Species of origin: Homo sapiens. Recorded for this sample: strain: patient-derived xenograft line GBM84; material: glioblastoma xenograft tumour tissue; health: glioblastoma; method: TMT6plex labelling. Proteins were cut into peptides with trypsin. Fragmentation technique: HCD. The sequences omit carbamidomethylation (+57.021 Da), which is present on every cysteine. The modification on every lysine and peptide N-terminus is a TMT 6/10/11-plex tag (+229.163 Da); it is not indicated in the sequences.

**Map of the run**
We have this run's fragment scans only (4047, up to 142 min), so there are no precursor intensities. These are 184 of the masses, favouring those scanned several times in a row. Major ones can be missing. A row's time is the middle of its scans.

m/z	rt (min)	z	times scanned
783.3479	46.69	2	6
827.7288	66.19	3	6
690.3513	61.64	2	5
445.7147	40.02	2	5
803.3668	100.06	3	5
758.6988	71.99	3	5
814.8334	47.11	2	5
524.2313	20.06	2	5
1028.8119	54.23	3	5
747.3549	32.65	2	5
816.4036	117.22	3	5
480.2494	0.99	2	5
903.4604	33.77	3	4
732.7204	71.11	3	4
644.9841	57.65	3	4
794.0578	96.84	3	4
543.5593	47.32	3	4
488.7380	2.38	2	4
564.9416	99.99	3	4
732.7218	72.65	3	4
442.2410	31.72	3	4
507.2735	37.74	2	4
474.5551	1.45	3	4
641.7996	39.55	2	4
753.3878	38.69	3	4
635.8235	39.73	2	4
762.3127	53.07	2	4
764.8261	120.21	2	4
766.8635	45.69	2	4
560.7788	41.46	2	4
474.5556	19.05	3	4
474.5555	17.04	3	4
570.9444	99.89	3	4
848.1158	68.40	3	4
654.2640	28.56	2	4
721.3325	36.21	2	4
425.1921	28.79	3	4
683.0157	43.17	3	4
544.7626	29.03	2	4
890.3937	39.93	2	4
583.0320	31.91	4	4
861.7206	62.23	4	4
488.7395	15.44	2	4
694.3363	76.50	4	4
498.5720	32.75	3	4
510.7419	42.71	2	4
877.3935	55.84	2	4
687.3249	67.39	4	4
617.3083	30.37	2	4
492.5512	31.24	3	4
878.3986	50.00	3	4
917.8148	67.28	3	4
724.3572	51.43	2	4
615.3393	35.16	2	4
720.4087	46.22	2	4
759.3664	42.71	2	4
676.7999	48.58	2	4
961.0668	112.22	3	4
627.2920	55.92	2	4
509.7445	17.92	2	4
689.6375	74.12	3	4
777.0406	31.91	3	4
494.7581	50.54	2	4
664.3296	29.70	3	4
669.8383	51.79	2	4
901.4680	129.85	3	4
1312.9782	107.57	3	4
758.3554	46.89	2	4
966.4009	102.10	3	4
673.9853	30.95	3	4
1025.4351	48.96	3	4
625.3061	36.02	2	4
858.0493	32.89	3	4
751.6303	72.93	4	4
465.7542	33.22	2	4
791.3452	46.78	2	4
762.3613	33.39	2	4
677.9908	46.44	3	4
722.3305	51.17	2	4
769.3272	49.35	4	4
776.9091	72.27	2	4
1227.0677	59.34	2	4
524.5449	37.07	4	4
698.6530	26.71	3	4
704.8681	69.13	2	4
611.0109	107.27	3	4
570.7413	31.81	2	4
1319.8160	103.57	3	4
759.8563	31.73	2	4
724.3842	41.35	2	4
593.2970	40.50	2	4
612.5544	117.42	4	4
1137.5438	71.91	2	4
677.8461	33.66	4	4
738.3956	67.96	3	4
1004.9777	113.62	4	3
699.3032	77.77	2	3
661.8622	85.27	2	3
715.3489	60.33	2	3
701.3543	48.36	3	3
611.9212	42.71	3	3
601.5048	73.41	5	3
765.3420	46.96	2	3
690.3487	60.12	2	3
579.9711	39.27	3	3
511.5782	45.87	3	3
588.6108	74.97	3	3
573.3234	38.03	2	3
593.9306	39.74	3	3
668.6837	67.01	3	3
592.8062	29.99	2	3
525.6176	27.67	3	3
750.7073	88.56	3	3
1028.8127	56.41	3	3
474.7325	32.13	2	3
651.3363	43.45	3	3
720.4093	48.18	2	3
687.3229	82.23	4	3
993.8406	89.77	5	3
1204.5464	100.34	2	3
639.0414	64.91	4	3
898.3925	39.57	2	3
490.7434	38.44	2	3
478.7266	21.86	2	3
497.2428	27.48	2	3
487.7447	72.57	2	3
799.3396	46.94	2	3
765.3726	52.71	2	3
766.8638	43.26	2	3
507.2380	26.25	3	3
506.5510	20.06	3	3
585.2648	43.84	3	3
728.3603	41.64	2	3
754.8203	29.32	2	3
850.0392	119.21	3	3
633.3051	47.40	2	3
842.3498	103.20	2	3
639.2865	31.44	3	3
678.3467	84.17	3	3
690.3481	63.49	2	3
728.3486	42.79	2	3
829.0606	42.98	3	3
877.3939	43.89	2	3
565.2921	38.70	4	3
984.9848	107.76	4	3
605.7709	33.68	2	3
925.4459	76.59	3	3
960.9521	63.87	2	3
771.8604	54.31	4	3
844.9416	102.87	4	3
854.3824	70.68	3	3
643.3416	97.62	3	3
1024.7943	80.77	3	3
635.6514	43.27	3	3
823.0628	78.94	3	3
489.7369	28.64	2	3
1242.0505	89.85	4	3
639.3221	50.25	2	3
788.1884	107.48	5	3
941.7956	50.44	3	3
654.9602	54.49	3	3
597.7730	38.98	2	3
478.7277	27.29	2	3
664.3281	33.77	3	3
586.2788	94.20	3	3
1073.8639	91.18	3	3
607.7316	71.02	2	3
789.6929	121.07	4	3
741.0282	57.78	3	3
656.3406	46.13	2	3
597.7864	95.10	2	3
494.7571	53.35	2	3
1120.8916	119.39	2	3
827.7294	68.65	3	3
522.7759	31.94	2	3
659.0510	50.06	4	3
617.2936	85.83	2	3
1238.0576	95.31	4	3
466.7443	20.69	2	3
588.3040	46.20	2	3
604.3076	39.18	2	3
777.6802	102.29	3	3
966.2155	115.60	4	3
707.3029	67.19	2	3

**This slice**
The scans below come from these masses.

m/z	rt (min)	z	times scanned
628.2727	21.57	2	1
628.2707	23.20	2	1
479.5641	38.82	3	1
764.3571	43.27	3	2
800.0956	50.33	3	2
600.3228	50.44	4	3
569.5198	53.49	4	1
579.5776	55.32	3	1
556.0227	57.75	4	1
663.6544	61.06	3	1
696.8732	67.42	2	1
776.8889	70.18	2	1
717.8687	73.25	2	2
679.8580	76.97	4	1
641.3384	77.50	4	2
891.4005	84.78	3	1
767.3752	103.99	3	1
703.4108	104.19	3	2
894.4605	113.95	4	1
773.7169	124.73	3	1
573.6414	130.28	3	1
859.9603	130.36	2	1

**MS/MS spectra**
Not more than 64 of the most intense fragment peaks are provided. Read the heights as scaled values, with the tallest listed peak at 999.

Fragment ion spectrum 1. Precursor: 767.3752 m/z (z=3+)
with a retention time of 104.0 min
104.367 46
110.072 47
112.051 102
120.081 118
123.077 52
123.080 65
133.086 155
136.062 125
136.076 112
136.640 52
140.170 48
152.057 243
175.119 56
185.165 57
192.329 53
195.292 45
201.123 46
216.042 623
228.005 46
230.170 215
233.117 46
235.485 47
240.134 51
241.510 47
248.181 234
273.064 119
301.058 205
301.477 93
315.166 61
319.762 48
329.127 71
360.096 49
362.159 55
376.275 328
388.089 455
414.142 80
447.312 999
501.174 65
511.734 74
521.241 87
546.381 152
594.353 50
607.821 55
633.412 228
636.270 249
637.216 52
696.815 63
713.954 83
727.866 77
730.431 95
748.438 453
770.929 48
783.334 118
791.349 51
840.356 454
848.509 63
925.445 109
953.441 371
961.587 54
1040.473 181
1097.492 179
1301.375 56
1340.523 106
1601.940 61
Rank 1: MCDFGISGY(ph)LVDSVAK, 99%
Fragment annotation: 447.312 -> y2+ | 216.042 -> imm Y(ph) | 388.089 -> SGY(ph) internal | 840.356 -> b5+ | 748.438 -> y5+ | 953.441 -> b6+ | 376.275 -> y1+ | 636.270 -> b3+ | 633.412 -> y4+ | 230.170 -> cleaved tag | 301.058 -> GY(ph) internal | 1040.473 -> b7+ | 1097.492 -> b8+ | 546.381 -> y3+ | 273.064 -> GY(ph)-CO internal | 120.081 -> imm F | 783.334 -> b4+ | 136.076 -> imm Y | 925.445 -> a6+ | 1340.523 -> b9+ | 730.431 -> y5-H2O+ | 521.241 -> b2+ | 414.142 -> GY(ph)L internal | 501.174 -> ISGY(ph) internal | 315.166 -> GISG internal | 201.123 -> IS internal

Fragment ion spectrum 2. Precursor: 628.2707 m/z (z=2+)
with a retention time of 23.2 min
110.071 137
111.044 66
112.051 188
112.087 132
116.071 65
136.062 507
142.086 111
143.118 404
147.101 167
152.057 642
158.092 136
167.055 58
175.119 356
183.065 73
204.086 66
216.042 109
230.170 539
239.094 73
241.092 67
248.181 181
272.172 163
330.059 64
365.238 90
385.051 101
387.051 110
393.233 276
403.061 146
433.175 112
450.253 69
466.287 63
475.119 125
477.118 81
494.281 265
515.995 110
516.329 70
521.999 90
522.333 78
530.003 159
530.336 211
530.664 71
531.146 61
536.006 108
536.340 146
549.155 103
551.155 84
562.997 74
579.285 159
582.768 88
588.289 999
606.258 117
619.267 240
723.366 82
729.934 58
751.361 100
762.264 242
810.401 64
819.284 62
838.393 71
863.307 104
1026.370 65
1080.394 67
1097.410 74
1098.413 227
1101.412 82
Rank 1: YTPCSY(ph)R, 99%
Fragment annotation: 230.170 -> cleaved tag | 175.119 -> y1+ | 393.233 -> b1+ | 494.281 -> b2+ | 762.264 -> y5+ | 619.267 -> p-H2O++ | 579.285 -> p-H3PO4++ | 158.092 -> y1-NH3+ | 112.087 -> imm R-NH3 | 216.042 -> imm Y(ph) | 863.307 -> y6+ | 751.361 -> b4+ | 365.238 -> a1+ | 723.366 -> a4+ | 838.393 -> b5+ | 810.401 -> a5+ | 466.287 -> a2+

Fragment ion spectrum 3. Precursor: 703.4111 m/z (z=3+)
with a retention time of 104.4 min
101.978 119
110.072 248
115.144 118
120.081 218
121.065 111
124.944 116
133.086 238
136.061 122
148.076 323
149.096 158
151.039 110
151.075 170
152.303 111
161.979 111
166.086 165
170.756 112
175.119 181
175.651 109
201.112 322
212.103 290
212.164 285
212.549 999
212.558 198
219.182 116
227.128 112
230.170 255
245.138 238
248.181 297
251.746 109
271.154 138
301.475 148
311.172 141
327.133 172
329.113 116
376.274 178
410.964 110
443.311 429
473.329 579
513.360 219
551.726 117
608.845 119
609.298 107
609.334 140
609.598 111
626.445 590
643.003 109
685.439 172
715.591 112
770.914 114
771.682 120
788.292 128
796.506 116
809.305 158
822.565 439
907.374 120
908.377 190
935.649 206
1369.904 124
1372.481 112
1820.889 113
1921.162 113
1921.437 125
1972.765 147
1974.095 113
Rank 1: ILGIPVIVTEQY(ph)PK, 85% / anything else, 15%
Fragment annotation: 626.445 -> b4+ | 473.329 -> y2+ | 822.565 -> b6+ | 230.170 -> cleaved tag | 513.360 -> b3+ | 935.649 -> b7+ | 376.274 -> y1+

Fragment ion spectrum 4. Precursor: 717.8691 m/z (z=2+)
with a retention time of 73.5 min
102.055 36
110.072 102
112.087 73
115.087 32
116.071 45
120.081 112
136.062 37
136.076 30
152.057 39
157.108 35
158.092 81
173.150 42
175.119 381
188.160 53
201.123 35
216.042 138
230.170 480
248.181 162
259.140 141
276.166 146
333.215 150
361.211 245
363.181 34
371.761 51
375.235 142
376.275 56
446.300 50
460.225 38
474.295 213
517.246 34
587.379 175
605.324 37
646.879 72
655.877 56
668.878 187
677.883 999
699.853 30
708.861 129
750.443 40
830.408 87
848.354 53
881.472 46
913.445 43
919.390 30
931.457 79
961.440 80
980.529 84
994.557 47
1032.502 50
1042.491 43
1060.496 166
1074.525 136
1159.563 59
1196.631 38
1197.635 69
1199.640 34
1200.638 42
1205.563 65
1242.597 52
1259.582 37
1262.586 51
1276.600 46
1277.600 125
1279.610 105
Rank 1: MLLY(ph)TEVTR, 99%
Fragment annotation: 230.170 -> cleaved tag | 175.119 -> y1+ | 361.211 -> b1+ | 474.295 -> b2+ | 668.878 -> p-H3PO4++ | 587.379 -> b3+ | 1060.496 -> b6+ | 333.215 -> a1+ | 276.166 -> y2+ | 375.235 -> y3+ | 259.140 -> y2-NH3+ | 216.042 -> imm Y(ph) | 1074.525 -> y8+ | 708.861 -> p-H2O++ | 830.408 -> b4+ | 158.092 -> y1-NH3+ | 961.440 -> y7+ | 931.457 -> b5+ | 112.087 -> imm R-NH3 | 1159.563 -> b7+ | 848.354 -> y6+ | 1242.597 -> b8-H2O+ | 1032.502 -> a6+ | 446.300 -> a2+ | 1042.491 -> b6-H2O+ | 913.445 -> b5-H2O+ | 605.324 -> y5+ | 102.055 -> imm E | 157.108 -> y1-H2O+ | 201.123 -> VT internal | 136.076 -> imm Y

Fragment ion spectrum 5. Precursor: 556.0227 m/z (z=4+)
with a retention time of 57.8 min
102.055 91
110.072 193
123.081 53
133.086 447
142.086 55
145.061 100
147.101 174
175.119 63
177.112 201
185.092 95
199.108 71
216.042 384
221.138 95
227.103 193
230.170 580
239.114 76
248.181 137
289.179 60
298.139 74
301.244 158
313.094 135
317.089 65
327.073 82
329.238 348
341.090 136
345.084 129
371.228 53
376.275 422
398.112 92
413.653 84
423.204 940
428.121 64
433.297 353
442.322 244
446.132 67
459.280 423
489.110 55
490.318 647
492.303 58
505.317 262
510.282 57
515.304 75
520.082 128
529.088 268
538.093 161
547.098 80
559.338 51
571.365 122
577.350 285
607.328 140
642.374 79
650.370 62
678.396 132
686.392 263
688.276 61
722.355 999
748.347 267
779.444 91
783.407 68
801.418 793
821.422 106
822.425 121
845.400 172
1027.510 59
Rank 1: VLEDDPEATY(ph)TTSGGK, 75% / VLEDDPEAT(ph)YTTSGGK, 20%
Positional isomers that this scan does not fully resolve.
Fragment annotation, taking the likeliest candidate: 801.418 -> b5+ | 490.318 -> y3+ | 230.170 -> cleaved tag | 376.275 -> y1+ | 216.042 -> imm Y(ph) | 433.297 -> y2+ | 329.238 -> b1+ | 577.350 -> y4+ | 686.392 -> b4+ | 442.322 -> b2+ | 301.244 -> a1+ | 678.396 -> y5+ | 571.365 -> b3+ | 779.444 -> y6+ | 102.055 -> imm E | 298.139 -> PEA internal | 783.407 -> b5-H2O+ | 446.132 -> TY(ph)T internal | 428.121 -> TY(ph)T-H2O internal | 289.179 -> y4++ | 1027.510 -> b7+ | 559.338 -> y4-H2O+

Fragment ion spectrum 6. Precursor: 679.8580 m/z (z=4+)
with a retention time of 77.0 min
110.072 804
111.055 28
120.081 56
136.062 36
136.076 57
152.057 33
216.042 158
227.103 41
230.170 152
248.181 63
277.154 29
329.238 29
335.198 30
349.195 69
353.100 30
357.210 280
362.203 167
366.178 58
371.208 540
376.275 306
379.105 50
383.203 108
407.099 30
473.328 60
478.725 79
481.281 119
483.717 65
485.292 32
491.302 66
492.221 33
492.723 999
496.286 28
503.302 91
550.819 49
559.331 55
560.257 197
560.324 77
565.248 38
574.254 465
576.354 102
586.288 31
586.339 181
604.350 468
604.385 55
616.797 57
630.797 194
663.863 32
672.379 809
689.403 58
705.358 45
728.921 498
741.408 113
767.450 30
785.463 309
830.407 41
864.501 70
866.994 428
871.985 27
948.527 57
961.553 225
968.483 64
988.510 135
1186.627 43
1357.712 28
Rank 1: VSSTHY(ph)YLLPERPPYLDK, 98%
Fragment annotation: 492.723 -> b6++ | 672.379 -> y9++ | 110.072 -> imm H | 371.208 -> b5++ | 728.921 -> y10++ | 604.350 -> b4+ | 574.254 -> b7++ | 866.994 -> y12++ | 785.463 -> y11++ | 376.275 -> y1+ | 961.553 -> y6+ | 630.797 -> b8++ | 586.339 -> b4-H2O+ | 362.203 -> b5-H2O++ | 216.042 -> imm Y(ph) | 230.170 -> cleaved tag | 988.510 -> y13++ | 481.281 -> y6++ | 741.408 -> b5+ | 383.203 -> PER internal | 576.354 -> a4+ | 503.302 -> b3+ | 864.501 -> y5+ | 491.302 -> y2+ | 483.717 -> b6-H2O++ | 136.076 -> imm Y | 559.331 -> y7++ | 604.385 -> y3+ | 379.105 -> Y(ph)Y-CO internal | 550.819 -> y7-NH3++ | 227.103 -> PE internal | 565.248 -> b7-H2O++ | 663.863 -> y9-NH3++ | 485.292 -> b3-H2O+ | 586.288 -> PPYLD internal | 767.450 -> y4+ | 407.099 -> Y(ph)Y internal | 329.238 -> b1+ | 277.154 -> YL internal | 496.286 -> LPER internal

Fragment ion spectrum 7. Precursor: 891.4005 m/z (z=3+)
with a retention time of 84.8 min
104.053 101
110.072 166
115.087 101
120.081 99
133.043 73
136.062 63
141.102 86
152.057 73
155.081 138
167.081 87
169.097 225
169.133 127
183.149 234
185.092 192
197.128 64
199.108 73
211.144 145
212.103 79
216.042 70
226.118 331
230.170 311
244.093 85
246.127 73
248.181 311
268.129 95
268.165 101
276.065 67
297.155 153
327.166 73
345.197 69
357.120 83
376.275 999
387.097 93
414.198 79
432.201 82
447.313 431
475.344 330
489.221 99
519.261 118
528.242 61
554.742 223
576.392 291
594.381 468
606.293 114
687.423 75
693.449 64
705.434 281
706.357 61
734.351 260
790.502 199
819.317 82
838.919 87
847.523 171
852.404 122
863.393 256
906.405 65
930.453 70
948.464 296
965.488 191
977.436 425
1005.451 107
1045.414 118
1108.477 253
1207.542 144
Rank 1: DSSSQENMVEDCLY(ph)ETVK, 99%
Fragment annotation: 376.275 -> y1+ | 977.436 -> b7+ | 475.344 -> y2+ | 230.170 -> cleaved tag | 948.464 -> y5+ | 576.392 -> y3+ | 705.434 -> y4+ | 734.351 -> b5+ | 863.393 -> b6+ | 1108.477 -> b8+ | 1207.542 -> b9+ | 519.261 -> b3+ | 606.293 -> b4+ | 104.053 -> imm M | 687.423 -> y4-H2O+ | 133.043 -> imm C(cam) | 216.042 -> imm Y(ph) | 930.453 -> y5-H2O+ | 345.197 -> b1+ | 706.357 -> a5+

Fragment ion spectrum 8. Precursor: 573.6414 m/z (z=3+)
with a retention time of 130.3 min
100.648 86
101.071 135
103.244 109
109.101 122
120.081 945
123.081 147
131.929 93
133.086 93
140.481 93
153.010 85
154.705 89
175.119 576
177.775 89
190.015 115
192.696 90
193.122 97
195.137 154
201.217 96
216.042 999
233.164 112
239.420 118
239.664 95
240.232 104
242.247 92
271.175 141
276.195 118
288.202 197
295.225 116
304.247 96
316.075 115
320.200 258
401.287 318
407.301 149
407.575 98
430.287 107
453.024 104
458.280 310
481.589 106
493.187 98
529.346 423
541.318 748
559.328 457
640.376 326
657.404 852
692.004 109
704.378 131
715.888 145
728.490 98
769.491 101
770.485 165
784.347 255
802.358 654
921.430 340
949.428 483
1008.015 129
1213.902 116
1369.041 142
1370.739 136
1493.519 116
Rank 1: DITY(ph)FIQQLLR, 99%
Fragment annotation: 216.042 -> imm Y(ph) | 120.081 -> imm F | 657.404 -> y5+ | 541.318 -> b3-H2O+ | 802.358 -> b4+ | 175.119 -> y1+ | 949.428 -> b5+ | 559.328 -> b3+ | 529.346 -> y4+ | 921.430 -> a5+ | 640.376 -> y5-NH3+ | 401.287 -> y3+ | 458.280 -> b2+ | 784.347 -> b4-H2O+ | 288.202 -> y2+ | 770.485 -> y6+ | 271.175 -> y2-NH3+ | 101.071 -> imm Q | 430.287 -> a2+

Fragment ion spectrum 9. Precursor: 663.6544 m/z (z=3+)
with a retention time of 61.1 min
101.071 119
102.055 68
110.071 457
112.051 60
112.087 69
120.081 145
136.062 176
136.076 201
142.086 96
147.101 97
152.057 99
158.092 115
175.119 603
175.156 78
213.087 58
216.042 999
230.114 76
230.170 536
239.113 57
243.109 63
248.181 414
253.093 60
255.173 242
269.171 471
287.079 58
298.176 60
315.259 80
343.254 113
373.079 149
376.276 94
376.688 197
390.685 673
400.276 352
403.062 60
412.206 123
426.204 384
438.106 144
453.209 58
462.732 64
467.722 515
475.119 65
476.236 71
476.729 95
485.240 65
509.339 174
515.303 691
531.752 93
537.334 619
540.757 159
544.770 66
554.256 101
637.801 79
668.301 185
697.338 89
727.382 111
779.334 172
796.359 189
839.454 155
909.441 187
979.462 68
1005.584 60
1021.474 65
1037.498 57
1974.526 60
Rank 1: LGHY(ph)ATQLQNTYDR, 99%
Fragment annotation: 216.042 -> imm Y(ph) | 390.685 -> b4++ | 537.334 -> b3+ | 175.119 -> y1+ | 230.170 -> cleaved tag | 467.722 -> b6-H2O++ | 269.171 -> b3++ | 110.071 -> imm H | 426.204 -> b5++ | 400.276 -> b2+ | 136.076 -> imm Y | 796.359 -> y6+ | 909.441 -> y7+ | 668.301 -> y5+ | 509.339 -> a3+ | 779.334 -> y6-NH3+ | 540.757 -> b7++ | 101.071 -> imm Q | 158.092 -> y1-NH3+ | 343.254 -> b1+ | 554.256 -> y4+ | 476.729 -> b6++ | 531.752 -> b7-H2O++ | 315.259 -> a1+ | 230.114 -> TQ internal | 112.087 -> imm R-NH3 | 243.109 -> QN internal | 453.209 -> y3+ | 1037.498 -> y8+

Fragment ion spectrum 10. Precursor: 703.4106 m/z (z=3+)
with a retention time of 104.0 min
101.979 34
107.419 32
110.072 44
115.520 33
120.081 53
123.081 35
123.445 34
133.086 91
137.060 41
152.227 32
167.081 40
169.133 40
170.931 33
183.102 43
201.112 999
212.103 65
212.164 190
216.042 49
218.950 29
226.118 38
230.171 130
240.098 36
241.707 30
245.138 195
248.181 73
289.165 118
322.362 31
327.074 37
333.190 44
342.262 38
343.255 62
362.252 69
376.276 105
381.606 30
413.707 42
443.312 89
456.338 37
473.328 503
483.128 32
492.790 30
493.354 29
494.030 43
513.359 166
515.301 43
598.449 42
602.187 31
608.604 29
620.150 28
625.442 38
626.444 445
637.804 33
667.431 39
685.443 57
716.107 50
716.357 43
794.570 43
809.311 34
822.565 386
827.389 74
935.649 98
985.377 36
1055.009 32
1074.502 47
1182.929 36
The same precursor as scan 3 and at about the same time. Shared peaks include scan 3's b3+, b4+, b6+, b7+, y1+ and y2+.
Rank 1: ILGIPVIVTEQY(ph)PK, 99%
Fragment annotation: 473.328 -> y2+ | 626.444 -> b4+ | 822.565 -> b6+ | 513.359 -> b3+ | 230.171 -> cleaved tag | 376.276 -> y1+ | 935.649 -> b7+ | 827.389 -> y4-NH3+ | 343.255 -> b1+ | 216.042 -> imm Y(ph) | 1074.502 -> y6+ | 794.570 -> a6+ | 716.357 -> y3+ | 598.449 -> a4+ | 456.338 -> b2+ | 602.187 -> TEQY(ph) internal

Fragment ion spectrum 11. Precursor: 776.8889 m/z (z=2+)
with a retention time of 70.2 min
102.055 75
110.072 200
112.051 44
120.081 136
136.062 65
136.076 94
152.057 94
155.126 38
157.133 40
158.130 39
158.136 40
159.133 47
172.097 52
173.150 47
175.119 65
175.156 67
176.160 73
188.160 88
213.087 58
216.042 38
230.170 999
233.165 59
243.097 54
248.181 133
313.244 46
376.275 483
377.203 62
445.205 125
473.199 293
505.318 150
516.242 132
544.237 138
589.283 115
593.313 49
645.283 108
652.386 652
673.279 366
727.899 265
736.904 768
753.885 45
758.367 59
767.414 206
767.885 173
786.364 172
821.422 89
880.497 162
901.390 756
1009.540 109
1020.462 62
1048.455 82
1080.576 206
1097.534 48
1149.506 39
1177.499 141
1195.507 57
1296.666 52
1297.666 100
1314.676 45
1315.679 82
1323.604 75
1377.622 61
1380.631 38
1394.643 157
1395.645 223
Rank 1: Y(ph)AELDFEK, 99%
Fragment annotation: 230.170 -> cleaved tag | 901.390 -> b5+ | 652.386 -> y3+ | 376.275 -> y1+ | 673.279 -> b3+ | 473.199 -> b1+ | 727.899 -> p-H3PO4++ | 767.414 -> y4+ | 1080.576 -> y7+ | 767.885 -> p-H2O++ | 786.364 -> b4+ | 880.497 -> y5+ | 505.318 -> y2+ | 1177.499 -> b7+ | 544.237 -> b2+ | 120.081 -> imm F | 516.242 -> a2+ | 445.205 -> a1+ | 1009.540 -> y6+ | 645.283 -> a3+ | 136.076 -> imm Y | 1048.455 -> b6+ | 102.055 -> imm E | 1020.462 -> a6+ | 758.367 -> a4+ | 1149.506 -> a7+ | 216.042 -> imm Y(ph)

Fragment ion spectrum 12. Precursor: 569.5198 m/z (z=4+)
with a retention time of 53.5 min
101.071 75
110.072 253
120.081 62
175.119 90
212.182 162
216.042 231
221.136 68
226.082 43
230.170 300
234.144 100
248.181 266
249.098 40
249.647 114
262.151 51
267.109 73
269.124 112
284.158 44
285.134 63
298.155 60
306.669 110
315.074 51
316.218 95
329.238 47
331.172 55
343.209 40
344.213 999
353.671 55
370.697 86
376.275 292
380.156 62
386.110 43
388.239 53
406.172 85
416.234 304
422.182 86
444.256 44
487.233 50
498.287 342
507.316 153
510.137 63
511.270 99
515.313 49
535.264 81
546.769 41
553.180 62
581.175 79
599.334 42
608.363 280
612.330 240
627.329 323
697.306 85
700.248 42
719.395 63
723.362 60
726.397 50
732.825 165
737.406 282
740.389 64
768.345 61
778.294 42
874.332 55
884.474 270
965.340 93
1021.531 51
Rank 1: NPGNQAAY(ph)EHFETMK, 99%
Fragment annotation: 344.213 -> b1+ | 498.287 -> b3+ | 230.170 -> cleaved tag | 376.275 -> y1+ | 737.406 -> y4+ | 608.363 -> y3+ | 884.474 -> y5+ | 110.072 -> imm H | 612.330 -> b4+ | 216.042 -> imm Y(ph) | 732.825 -> y9++ | 507.316 -> y2+ | 269.124 -> PGN internal | 511.270 -> y6++ | 316.218 -> a1+ | 697.306 -> y8++ | 581.175 -> AY(ph)EH internal | 101.071 -> imm Q | 267.109 -> EH internal | 740.389 -> b5+ | 719.395 -> y4-H2O+ | 510.137 -> Y(ph)EH internal | 285.134 -> HF internal | 120.081 -> imm F | 768.345 -> y10++ | 723.362 -> b5-NH3+ | 1021.531 -> y6+ | 315.074 -> AY(ph) internal | 386.110 -> AAY(ph) internal | 249.098 -> EH-H2O internal

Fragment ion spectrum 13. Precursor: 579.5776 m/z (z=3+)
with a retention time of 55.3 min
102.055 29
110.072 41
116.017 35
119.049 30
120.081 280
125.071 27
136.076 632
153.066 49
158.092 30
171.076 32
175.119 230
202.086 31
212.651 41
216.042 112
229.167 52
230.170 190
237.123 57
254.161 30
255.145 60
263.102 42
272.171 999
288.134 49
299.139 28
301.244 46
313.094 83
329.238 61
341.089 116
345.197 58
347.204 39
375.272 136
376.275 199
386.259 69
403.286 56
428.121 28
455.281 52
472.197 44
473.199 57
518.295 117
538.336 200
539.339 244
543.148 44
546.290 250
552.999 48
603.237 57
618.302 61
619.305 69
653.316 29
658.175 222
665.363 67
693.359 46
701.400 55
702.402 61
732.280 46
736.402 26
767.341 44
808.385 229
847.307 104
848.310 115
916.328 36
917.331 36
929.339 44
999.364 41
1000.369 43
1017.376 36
Rank 1: VGCFDPY(ph)SDDPR, 95%
Fragment annotation: 272.171 -> y2+ | 136.076 -> imm Y | 120.081 -> imm F | 546.290 -> b3+ | 175.119 -> y1+ | 808.385 -> b5+ | 658.175 -> PY(ph)SDD internal | 230.170 -> cleaved tag | 518.295 -> a3+ | 341.089 -> PY(ph) internal | 216.042 -> imm Y(ph) | 313.094 -> PY(ph)-CO internal | 386.259 -> b2+ | 665.363 -> a4+ | 329.238 -> b1+ | 255.145 -> y2-NH3+ | 693.359 -> b4+ | 301.244 -> a1+ | 543.148 -> DPY(ph)S internal | 929.339 -> y7+ | 263.102 -> FD internal | 158.092 -> y1-NH3+ | 254.161 -> y2-H2O+ | 428.121 -> PY(ph)S internal

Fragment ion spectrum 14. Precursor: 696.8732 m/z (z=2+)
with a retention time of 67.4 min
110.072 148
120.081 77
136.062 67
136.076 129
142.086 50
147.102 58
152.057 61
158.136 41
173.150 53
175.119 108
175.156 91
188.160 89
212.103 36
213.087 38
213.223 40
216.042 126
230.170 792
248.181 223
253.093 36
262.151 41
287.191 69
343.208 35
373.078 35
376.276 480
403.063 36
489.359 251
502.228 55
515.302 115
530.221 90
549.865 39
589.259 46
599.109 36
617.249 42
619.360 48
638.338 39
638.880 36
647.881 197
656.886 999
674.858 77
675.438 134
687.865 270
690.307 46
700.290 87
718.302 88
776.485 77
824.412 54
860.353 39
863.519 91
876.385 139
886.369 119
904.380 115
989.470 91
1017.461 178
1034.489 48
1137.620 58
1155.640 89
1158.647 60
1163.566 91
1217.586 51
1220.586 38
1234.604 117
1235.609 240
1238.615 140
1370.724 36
Rank 1: GY(ph)STWLK, 99%
Fragment annotation: 230.170 -> cleaved tag | 376.276 -> y1+ | 687.865 -> p-H2O++ | 489.359 -> y2+ | 647.881 -> p-H3PO4++ | 1017.461 -> b6+ | 876.385 -> a5+ | 675.438 -> y3+ | 136.076 -> imm Y | 216.042 -> imm Y(ph) | 886.369 -> b5-H2O+ | 904.380 -> b5+ | 863.519 -> y5+ | 989.470 -> a6+ | 530.221 -> b2+ | 718.302 -> b4+ | 700.290 -> b4-H2O+ | 776.485 -> y4+ | 287.191 -> b1+ | 502.228 -> a2+ | 589.259 -> a3+ | 690.307 -> a4+ | 617.249 -> b3+

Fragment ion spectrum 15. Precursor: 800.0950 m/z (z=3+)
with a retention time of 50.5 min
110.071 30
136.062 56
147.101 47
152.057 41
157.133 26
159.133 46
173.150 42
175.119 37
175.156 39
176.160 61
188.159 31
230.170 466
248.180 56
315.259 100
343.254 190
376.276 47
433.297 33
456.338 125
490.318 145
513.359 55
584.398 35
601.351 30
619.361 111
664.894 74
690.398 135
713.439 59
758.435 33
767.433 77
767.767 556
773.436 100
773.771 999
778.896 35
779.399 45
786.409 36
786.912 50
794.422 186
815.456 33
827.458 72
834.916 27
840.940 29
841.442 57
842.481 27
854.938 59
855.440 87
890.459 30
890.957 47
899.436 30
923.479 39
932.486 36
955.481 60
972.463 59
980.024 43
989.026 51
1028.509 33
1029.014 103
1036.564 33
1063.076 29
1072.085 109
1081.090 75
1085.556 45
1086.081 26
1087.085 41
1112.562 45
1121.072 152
Rank 1: LLGAEEKEY(ph)HAEGGK, 99%
Fragment annotation: 230.170 -> cleaved tag | 343.254 -> b1+ | 794.422 -> p-NH3+++ | 490.318 -> y3+ | 690.398 -> y5+ | 456.338 -> b2+ | 619.361 -> y4+ | 315.259 -> a1+ | 855.440 -> b10++ isotope | 767.433 -> p-H3PO4+++ | 664.894 -> b8++ | 827.458 -> y6+ | 854.938 -> b10++ | 713.439 -> b5+ | 513.359 -> b3+ | 786.912 -> b9++ isotope | 890.957 -> b11++ isotope | 376.276 -> y1+ | 779.399 -> y9++ isotope | 786.409 -> b9++ | 778.896 -> y9++ | 584.398 -> b4+ | 433.297 -> y2+ | 1028.509 -> y14++ | 601.351 -> y4-H2O+ | 890.459 -> b11++ | 110.071 -> imm H | 842.481 -> b6+

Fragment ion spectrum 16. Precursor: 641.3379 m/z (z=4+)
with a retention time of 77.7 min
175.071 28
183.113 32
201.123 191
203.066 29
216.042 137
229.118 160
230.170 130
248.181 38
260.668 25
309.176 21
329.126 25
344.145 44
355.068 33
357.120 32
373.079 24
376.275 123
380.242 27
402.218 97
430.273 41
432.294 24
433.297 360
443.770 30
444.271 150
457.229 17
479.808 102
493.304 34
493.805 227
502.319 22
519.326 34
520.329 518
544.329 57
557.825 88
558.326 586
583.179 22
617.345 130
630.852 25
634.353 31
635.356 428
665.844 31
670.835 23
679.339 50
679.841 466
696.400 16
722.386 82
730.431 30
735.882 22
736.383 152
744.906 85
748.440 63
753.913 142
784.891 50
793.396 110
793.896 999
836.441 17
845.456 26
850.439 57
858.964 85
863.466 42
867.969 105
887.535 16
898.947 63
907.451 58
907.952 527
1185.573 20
Rank 1: GDKQVEY(ph)LDLDLDSGK, 99%
Fragment annotation: 793.896 -> b9++ | 558.326 -> b6++ | 907.952 -> b11++ | 520.329 -> y3+ | 679.841 -> b7++ | 635.356 -> y4+ | 433.297 -> y2+ | 493.805 -> b5++ | 201.123 -> VE-CO internal | 229.118 -> VE internal | 736.383 -> b8++ | 444.271 -> b4++ | 216.042 -> imm Y(ph) | 617.345 -> y4-H2O+ | 230.170 -> cleaved tag | 376.275 -> y1+ | 402.218 -> b2+ | 898.947 -> b11-H2O++ | 748.440 -> y5+ | 850.439 -> b10++ | 784.891 -> b9-H2O++ | 344.145 -> DLD internal | 863.466 -> y6+ | 355.068 -> EY(ph)-H2O internal | 357.120 -> Y(ph)L internal | 730.431 -> y5-H2O+ | 203.066 -> DS internal | 175.071 -> DS-CO internal | 380.242 -> b3++ | 845.456 -> y6-H2O+ | 260.668 -> y3++ | 329.126 -> Y(ph)L-CO internal | 373.079 -> EY(ph) internal | 670.835 -> b7-H2O++ | 502.319 -> y3-H2O+ | 309.176 -> y4-H2O++ | 457.229 -> LDLD internal | 887.535 -> b4+

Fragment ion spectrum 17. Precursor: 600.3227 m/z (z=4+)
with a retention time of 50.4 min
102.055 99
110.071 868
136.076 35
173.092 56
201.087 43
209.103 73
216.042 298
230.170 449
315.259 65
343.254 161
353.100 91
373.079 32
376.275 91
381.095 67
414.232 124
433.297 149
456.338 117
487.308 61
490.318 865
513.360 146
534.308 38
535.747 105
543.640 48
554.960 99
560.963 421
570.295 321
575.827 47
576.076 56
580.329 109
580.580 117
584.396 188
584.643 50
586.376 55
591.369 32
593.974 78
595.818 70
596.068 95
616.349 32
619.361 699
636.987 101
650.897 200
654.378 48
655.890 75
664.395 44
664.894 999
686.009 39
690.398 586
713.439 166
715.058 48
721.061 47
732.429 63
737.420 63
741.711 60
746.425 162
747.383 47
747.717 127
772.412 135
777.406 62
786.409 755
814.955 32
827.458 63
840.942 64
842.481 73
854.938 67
The same neutral mass as scan 15, in a different charge state and at about the same time. Recurring here: scan 15's b9++, b10++, y1+, y2+, y3+, y4+, y5+ and y6+.
Rank 1: LLGAEEKEY(ph)HAEGGK, 99%
Fragment annotation: 664.894 -> b8++ | 110.071 -> imm H | 490.318 -> y3+ | 786.409 -> b9++ | 619.361 -> y4+ | 690.398 -> y5+ | 230.170 -> cleaved tag | 570.295 -> b10+++ | 216.042 -> imm Y(ph) | 584.396 -> b4+ | 713.439 -> b5+ | 343.254 -> b1+ | 433.297 -> y2+ | 513.360 -> b3+ | 414.232 -> y6++ | 456.338 -> b2+ | 535.747 -> y7++ | 636.987 -> b12+++ | 102.055 -> imm E | 596.068 -> p-NH3++++ | 376.275 -> y1+ | 353.100 -> Y(ph)H-CO internal | 593.974 -> b11+++ | 655.890 -> b8-H2O++ | 209.103 -> HA internal | 842.481 -> b6+ | 595.818 -> p-H2O++++ | 381.095 -> Y(ph)H internal | 854.938 -> b10++ | 315.259 -> a1+ | 827.458 -> y6+ | 777.406 -> b9-H2O++ | 487.308 -> EK internal | 576.076 -> p-H3PO4++++ isotope | 173.092 -> AE-CO internal | 575.827 -> p-H3PO4++++ | 201.087 -> AE internal | 686.009 -> y14+++ | 136.076 -> imm Y | 373.079 -> EY(ph) internal | 616.349 -> EEK internal | 591.369 -> b7-H2O++

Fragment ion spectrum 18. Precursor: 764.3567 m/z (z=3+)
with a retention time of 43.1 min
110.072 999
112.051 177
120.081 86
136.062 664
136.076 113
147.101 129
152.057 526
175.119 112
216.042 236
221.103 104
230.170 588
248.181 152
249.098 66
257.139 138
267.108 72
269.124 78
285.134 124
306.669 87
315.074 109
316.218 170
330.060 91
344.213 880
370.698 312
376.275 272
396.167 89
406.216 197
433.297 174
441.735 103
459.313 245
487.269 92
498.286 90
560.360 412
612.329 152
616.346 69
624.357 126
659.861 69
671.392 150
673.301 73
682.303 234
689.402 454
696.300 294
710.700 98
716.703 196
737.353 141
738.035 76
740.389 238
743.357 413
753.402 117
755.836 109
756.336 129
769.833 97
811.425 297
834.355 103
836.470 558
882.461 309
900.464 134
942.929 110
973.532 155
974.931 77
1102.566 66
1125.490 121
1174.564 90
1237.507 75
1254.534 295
Against scan 12, the neutral mass is about 16.00 Da heavier. Recurring here: scan 12's b1+, b3+, b4+, b5+ and y1+. Shifted by that mass: that scan's y3+ to 624.357, y4+ to 753.402, y5+ to 900.464.
Rank 1: NPGNQAAY(ph)EHFETM(ox)K, 99%
Fragment annotation: 110.072 -> imm H | 344.213 -> b1+ | 230.170 -> cleaved tag | 836.470 -> y5-CH4SO+ | 689.402 -> y4-CH4SO+ | 560.360 -> y3-CH4SO+ | 882.461 -> b7+ | 811.425 -> b6+ | 1254.534 -> b9+ | 696.300 -> b10++ | 376.275 -> y1+ | 459.313 -> y2-CH4SO+ | 740.389 -> b5+ | 216.042 -> imm Y(ph) | 316.218 -> a1+ | 973.532 -> y6-CH4SO+ | 612.329 -> b4+ | 900.464 -> y5+ | 624.357 -> y3+ | 1125.490 -> b8+ | 753.402 -> y4+ | 136.076 -> imm Y | 834.355 -> b12++ | 441.735 -> y5-H2O++ | 769.833 -> b11++ | 498.286 -> b3+ | 120.081 -> imm F | 269.124 -> PGN internal | 1237.507 -> b9-NH3+ | 1102.566 -> y7-CH4SO+

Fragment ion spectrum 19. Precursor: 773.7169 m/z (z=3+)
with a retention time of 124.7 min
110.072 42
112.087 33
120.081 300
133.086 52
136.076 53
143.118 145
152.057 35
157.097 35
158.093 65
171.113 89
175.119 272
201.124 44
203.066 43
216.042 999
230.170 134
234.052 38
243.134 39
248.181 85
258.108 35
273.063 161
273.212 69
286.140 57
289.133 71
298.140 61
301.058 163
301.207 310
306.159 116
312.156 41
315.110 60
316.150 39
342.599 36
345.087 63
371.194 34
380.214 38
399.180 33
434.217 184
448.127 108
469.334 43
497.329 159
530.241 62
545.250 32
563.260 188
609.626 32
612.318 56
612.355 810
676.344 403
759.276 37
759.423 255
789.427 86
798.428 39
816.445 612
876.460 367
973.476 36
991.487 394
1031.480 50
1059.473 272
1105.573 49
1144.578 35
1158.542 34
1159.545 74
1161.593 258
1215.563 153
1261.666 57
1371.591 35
Rank 1: APVDFGY(ph)VGIDSILEQMR, 99%
Fragment annotation: 216.042 -> imm Y(ph) | 612.355 -> b4+ | 816.445 -> b6+ | 676.344 -> y5+ | 991.487 -> y8+ | 876.460 -> y7+ | 301.207 -> b1+ | 120.081 -> imm F | 1059.473 -> b7+ | 175.119 -> y1+ | 1161.593 -> y10+ | 759.423 -> b5+ | 563.260 -> y4+ | 434.217 -> y3+ | 301.058 -> GY(ph) internal | 273.063 -> GY(ph)-CO internal | 497.329 -> b3+ | 1215.563 -> b9+ | 143.118 -> GI-CO internal | 230.170 -> cleaved tag | 306.159 -> y2+ | 448.127 -> FGY(ph) internal | 171.113 -> GI internal | 789.427 -> y6+ | 289.133 -> y2-NH3+ | 273.212 -> a1+ | 158.093 -> y1-NH3+ | 298.140 -> IDS-H2O internal | 286.140 -> GID internal | 136.076 -> imm Y | 1031.480 -> a7+ | 201.124 -> SI internal | 469.334 -> a3+ | 203.066 -> DS internal | 312.156 -> PVD internal | 243.134 -> LE internal | 316.150 -> IDS internal | 798.428 -> b6-H2O+ | 759.276 -> PVDFGY(ph) internal | 973.476 -> y8-H2O+ | 157.097 -> VG internal | 258.108 -> EQ internal | 371.194 -> LEQ internal | 1158.542 -> b8+ | 112.087 -> imm R-NH3 | 545.250 -> y4-H2O+

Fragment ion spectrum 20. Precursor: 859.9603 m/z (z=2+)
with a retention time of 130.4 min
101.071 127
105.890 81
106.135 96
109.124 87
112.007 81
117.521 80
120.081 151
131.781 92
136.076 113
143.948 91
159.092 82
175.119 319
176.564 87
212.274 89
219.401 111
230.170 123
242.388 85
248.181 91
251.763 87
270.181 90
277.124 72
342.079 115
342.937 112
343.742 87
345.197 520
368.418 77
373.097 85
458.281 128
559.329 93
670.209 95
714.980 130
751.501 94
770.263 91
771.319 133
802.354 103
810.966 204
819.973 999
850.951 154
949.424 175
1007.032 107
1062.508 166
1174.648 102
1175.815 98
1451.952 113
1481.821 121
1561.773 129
Same neutral mass as scan 8, in a different charge state and at about the same time. Shared peaks include scan 8's b2+, b3+, b4+, b5+ and y1+.
Rank 1: DITY(ph)FIQQLLR, 99%
Fragment annotation: 345.197 -> b1+ | 175.119 -> y1+ | 810.966 -> p-H3PO4++ | 949.424 -> b5+ | 1062.508 -> b6+ | 850.951 -> p-H2O++ | 120.081 -> imm F | 458.281 -> b2+ | 101.071 -> imm Q | 230.170 -> cleaved tag | 136.076 -> imm Y | 802.354 -> b4+ | 559.329 -> b3+

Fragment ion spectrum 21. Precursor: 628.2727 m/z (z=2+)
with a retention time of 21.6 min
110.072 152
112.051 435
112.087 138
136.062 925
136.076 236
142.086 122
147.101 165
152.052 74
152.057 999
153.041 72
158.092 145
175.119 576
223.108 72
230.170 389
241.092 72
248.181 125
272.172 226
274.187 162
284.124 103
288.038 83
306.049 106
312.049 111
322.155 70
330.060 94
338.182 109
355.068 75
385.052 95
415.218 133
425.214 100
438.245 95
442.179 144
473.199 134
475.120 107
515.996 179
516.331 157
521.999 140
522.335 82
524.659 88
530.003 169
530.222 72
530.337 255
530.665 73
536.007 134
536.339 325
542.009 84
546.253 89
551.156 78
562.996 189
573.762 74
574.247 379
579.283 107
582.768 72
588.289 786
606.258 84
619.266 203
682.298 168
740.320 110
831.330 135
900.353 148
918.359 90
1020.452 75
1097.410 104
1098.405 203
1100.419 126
Rank 1: Y(ph)TPCSYR, 99%
Fragment annotation: 175.119 -> y1+ | 230.170 -> cleaved tag | 574.247 -> b2+ | 136.076 -> imm Y | 619.266 -> p-H2O++ | 682.298 -> y5+ | 900.353 -> b5-H2O+ | 158.092 -> y1-NH3+ | 112.087 -> imm R-NH3 | 831.330 -> b4+ | 473.199 -> b1+ | 338.182 -> y2+ | 579.283 -> p-H3PO4++ | 284.124 -> y4-H2O++ | 425.214 -> y3+ | 918.359 -> b5+ | 546.253 -> a2+

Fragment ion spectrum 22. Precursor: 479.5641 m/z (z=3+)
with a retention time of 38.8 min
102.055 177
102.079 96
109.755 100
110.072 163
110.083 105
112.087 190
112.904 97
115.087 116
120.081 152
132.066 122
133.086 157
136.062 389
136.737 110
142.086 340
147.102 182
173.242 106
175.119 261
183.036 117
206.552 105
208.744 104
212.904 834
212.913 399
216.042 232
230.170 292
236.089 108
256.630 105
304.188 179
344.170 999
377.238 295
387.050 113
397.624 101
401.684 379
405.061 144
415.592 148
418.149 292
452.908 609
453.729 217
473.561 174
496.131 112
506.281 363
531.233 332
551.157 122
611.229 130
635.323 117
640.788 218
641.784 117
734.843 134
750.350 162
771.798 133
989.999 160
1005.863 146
Rank 1: FEEDRIY(ph)R, 99%
Fragment annotation: 344.170 -> y4++ | 401.684 -> y5++ | 506.281 -> b2+ | 531.233 -> y3+ | 377.238 -> b1+ | 418.149 -> y2+ | 230.170 -> cleaved tag | 175.119 -> y1+ | 216.042 -> imm Y(ph) | 453.729 -> b5++ | 112.087 -> imm R-NH3 | 102.055 -> imm E | 473.561 -> p-H2O+++ | 750.350 -> b4+ | 120.081 -> imm F | 635.323 -> b3+

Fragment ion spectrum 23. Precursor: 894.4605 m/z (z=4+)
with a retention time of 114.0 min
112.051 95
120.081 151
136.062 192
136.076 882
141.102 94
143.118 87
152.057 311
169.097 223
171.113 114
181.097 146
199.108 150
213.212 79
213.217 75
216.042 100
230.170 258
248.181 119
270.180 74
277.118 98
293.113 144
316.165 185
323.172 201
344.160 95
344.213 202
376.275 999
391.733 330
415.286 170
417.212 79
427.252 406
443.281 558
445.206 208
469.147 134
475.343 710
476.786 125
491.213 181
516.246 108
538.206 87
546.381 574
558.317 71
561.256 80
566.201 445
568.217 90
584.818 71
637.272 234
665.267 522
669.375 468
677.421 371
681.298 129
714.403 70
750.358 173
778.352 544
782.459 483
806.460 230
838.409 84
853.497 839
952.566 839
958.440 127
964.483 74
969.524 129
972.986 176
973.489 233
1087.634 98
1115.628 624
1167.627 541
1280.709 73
Rank 1: NVPEIAVYPAFEAPPQY(ph)VLPTYEMAVK, 99%
Fragment annotation: 376.275 -> y1+ | 136.076 -> imm Y | 952.566 -> b7+ | 853.497 -> b6+ | 475.343 -> y2+ | 1115.628 -> b8+ | 546.381 -> y3+ | 443.281 -> b2+ | 778.352 -> PPQY(ph)VL internal | 1167.627 -> y8+ | 665.267 -> PPQY(ph)V internal | 782.459 -> b5+ | 669.375 -> b4+ | 566.201 -> PPQY(ph) internal | 677.421 -> y4+ | 230.170 -> cleaved tag | 973.489 -> y14++ isotope | 806.460 -> y5+ | 169.097 -> PA internal | 445.206 -> PAFE internal | 344.213 -> b1+ | 323.172 -> PPQ internal | 316.165 -> PAF internal | 491.213 -> PTYE internal | 972.986 -> y14++ | 415.286 -> a2+ | 120.081 -> imm F | 199.108 -> PT internal | 181.097 -> PT-H2O internal | 293.113 -> YE internal | 469.147 -> PQY(ph) internal | 969.524 -> y6+ | 681.298 -> PQY(ph)VL internal | 171.113 -> AV internal | 516.246 -> PAFEA internal | 216.042 -> imm Y(ph) | 1087.634 -> a8+ | 277.118 -> FE internal | 141.102 -> PA-CO internal | 568.217 -> PQY(ph)V internal | 143.118 -> AV-CO internal | 964.483 -> y14-NH3++ | 1280.709 -> y9+

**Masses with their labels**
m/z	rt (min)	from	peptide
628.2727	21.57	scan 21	Y(ph)TPCSYR
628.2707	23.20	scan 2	YTPCSY(ph)R
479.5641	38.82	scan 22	FEEDRIY(ph)R
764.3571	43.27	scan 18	NPGNQAAY(ph)EHFETM(ox)K
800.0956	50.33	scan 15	LLGAEEKEY(ph)HAEGGK
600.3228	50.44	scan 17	LLGAEEKEY(ph)HAEGGK
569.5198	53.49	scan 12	NPGNQAAY(ph)EHFETMK
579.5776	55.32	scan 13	VGCFDPY(ph)SDDPR
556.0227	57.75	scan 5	VLEDDPEATY(ph)TTSGGK (site uncertain)
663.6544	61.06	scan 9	LGHY(ph)ATQLQNTYDR
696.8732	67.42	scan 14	GY(ph)STWLK
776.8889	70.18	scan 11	Y(ph)AELDFEK
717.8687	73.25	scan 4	MLLY(ph)TEVTR
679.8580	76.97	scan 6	VSSTHY(ph)YLLPERPPYLDK
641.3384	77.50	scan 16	GDKQVEY(ph)LDLDLDSGK
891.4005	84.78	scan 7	DSSSQENMVEDCLY(ph)ETVK
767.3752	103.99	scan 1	MCDFGISGY(ph)LVDSVAK
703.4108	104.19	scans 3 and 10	ILGIPVIVTEQY(ph)PK
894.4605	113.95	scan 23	NVPEIAVYPAFEAPPQY(ph)VLPTYEMAVK
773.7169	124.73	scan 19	APVDFGY(ph)VGIDSILEQMR
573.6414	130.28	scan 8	DITY(ph)FIQQLLR
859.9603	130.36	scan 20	DITY(ph)FIQQLLR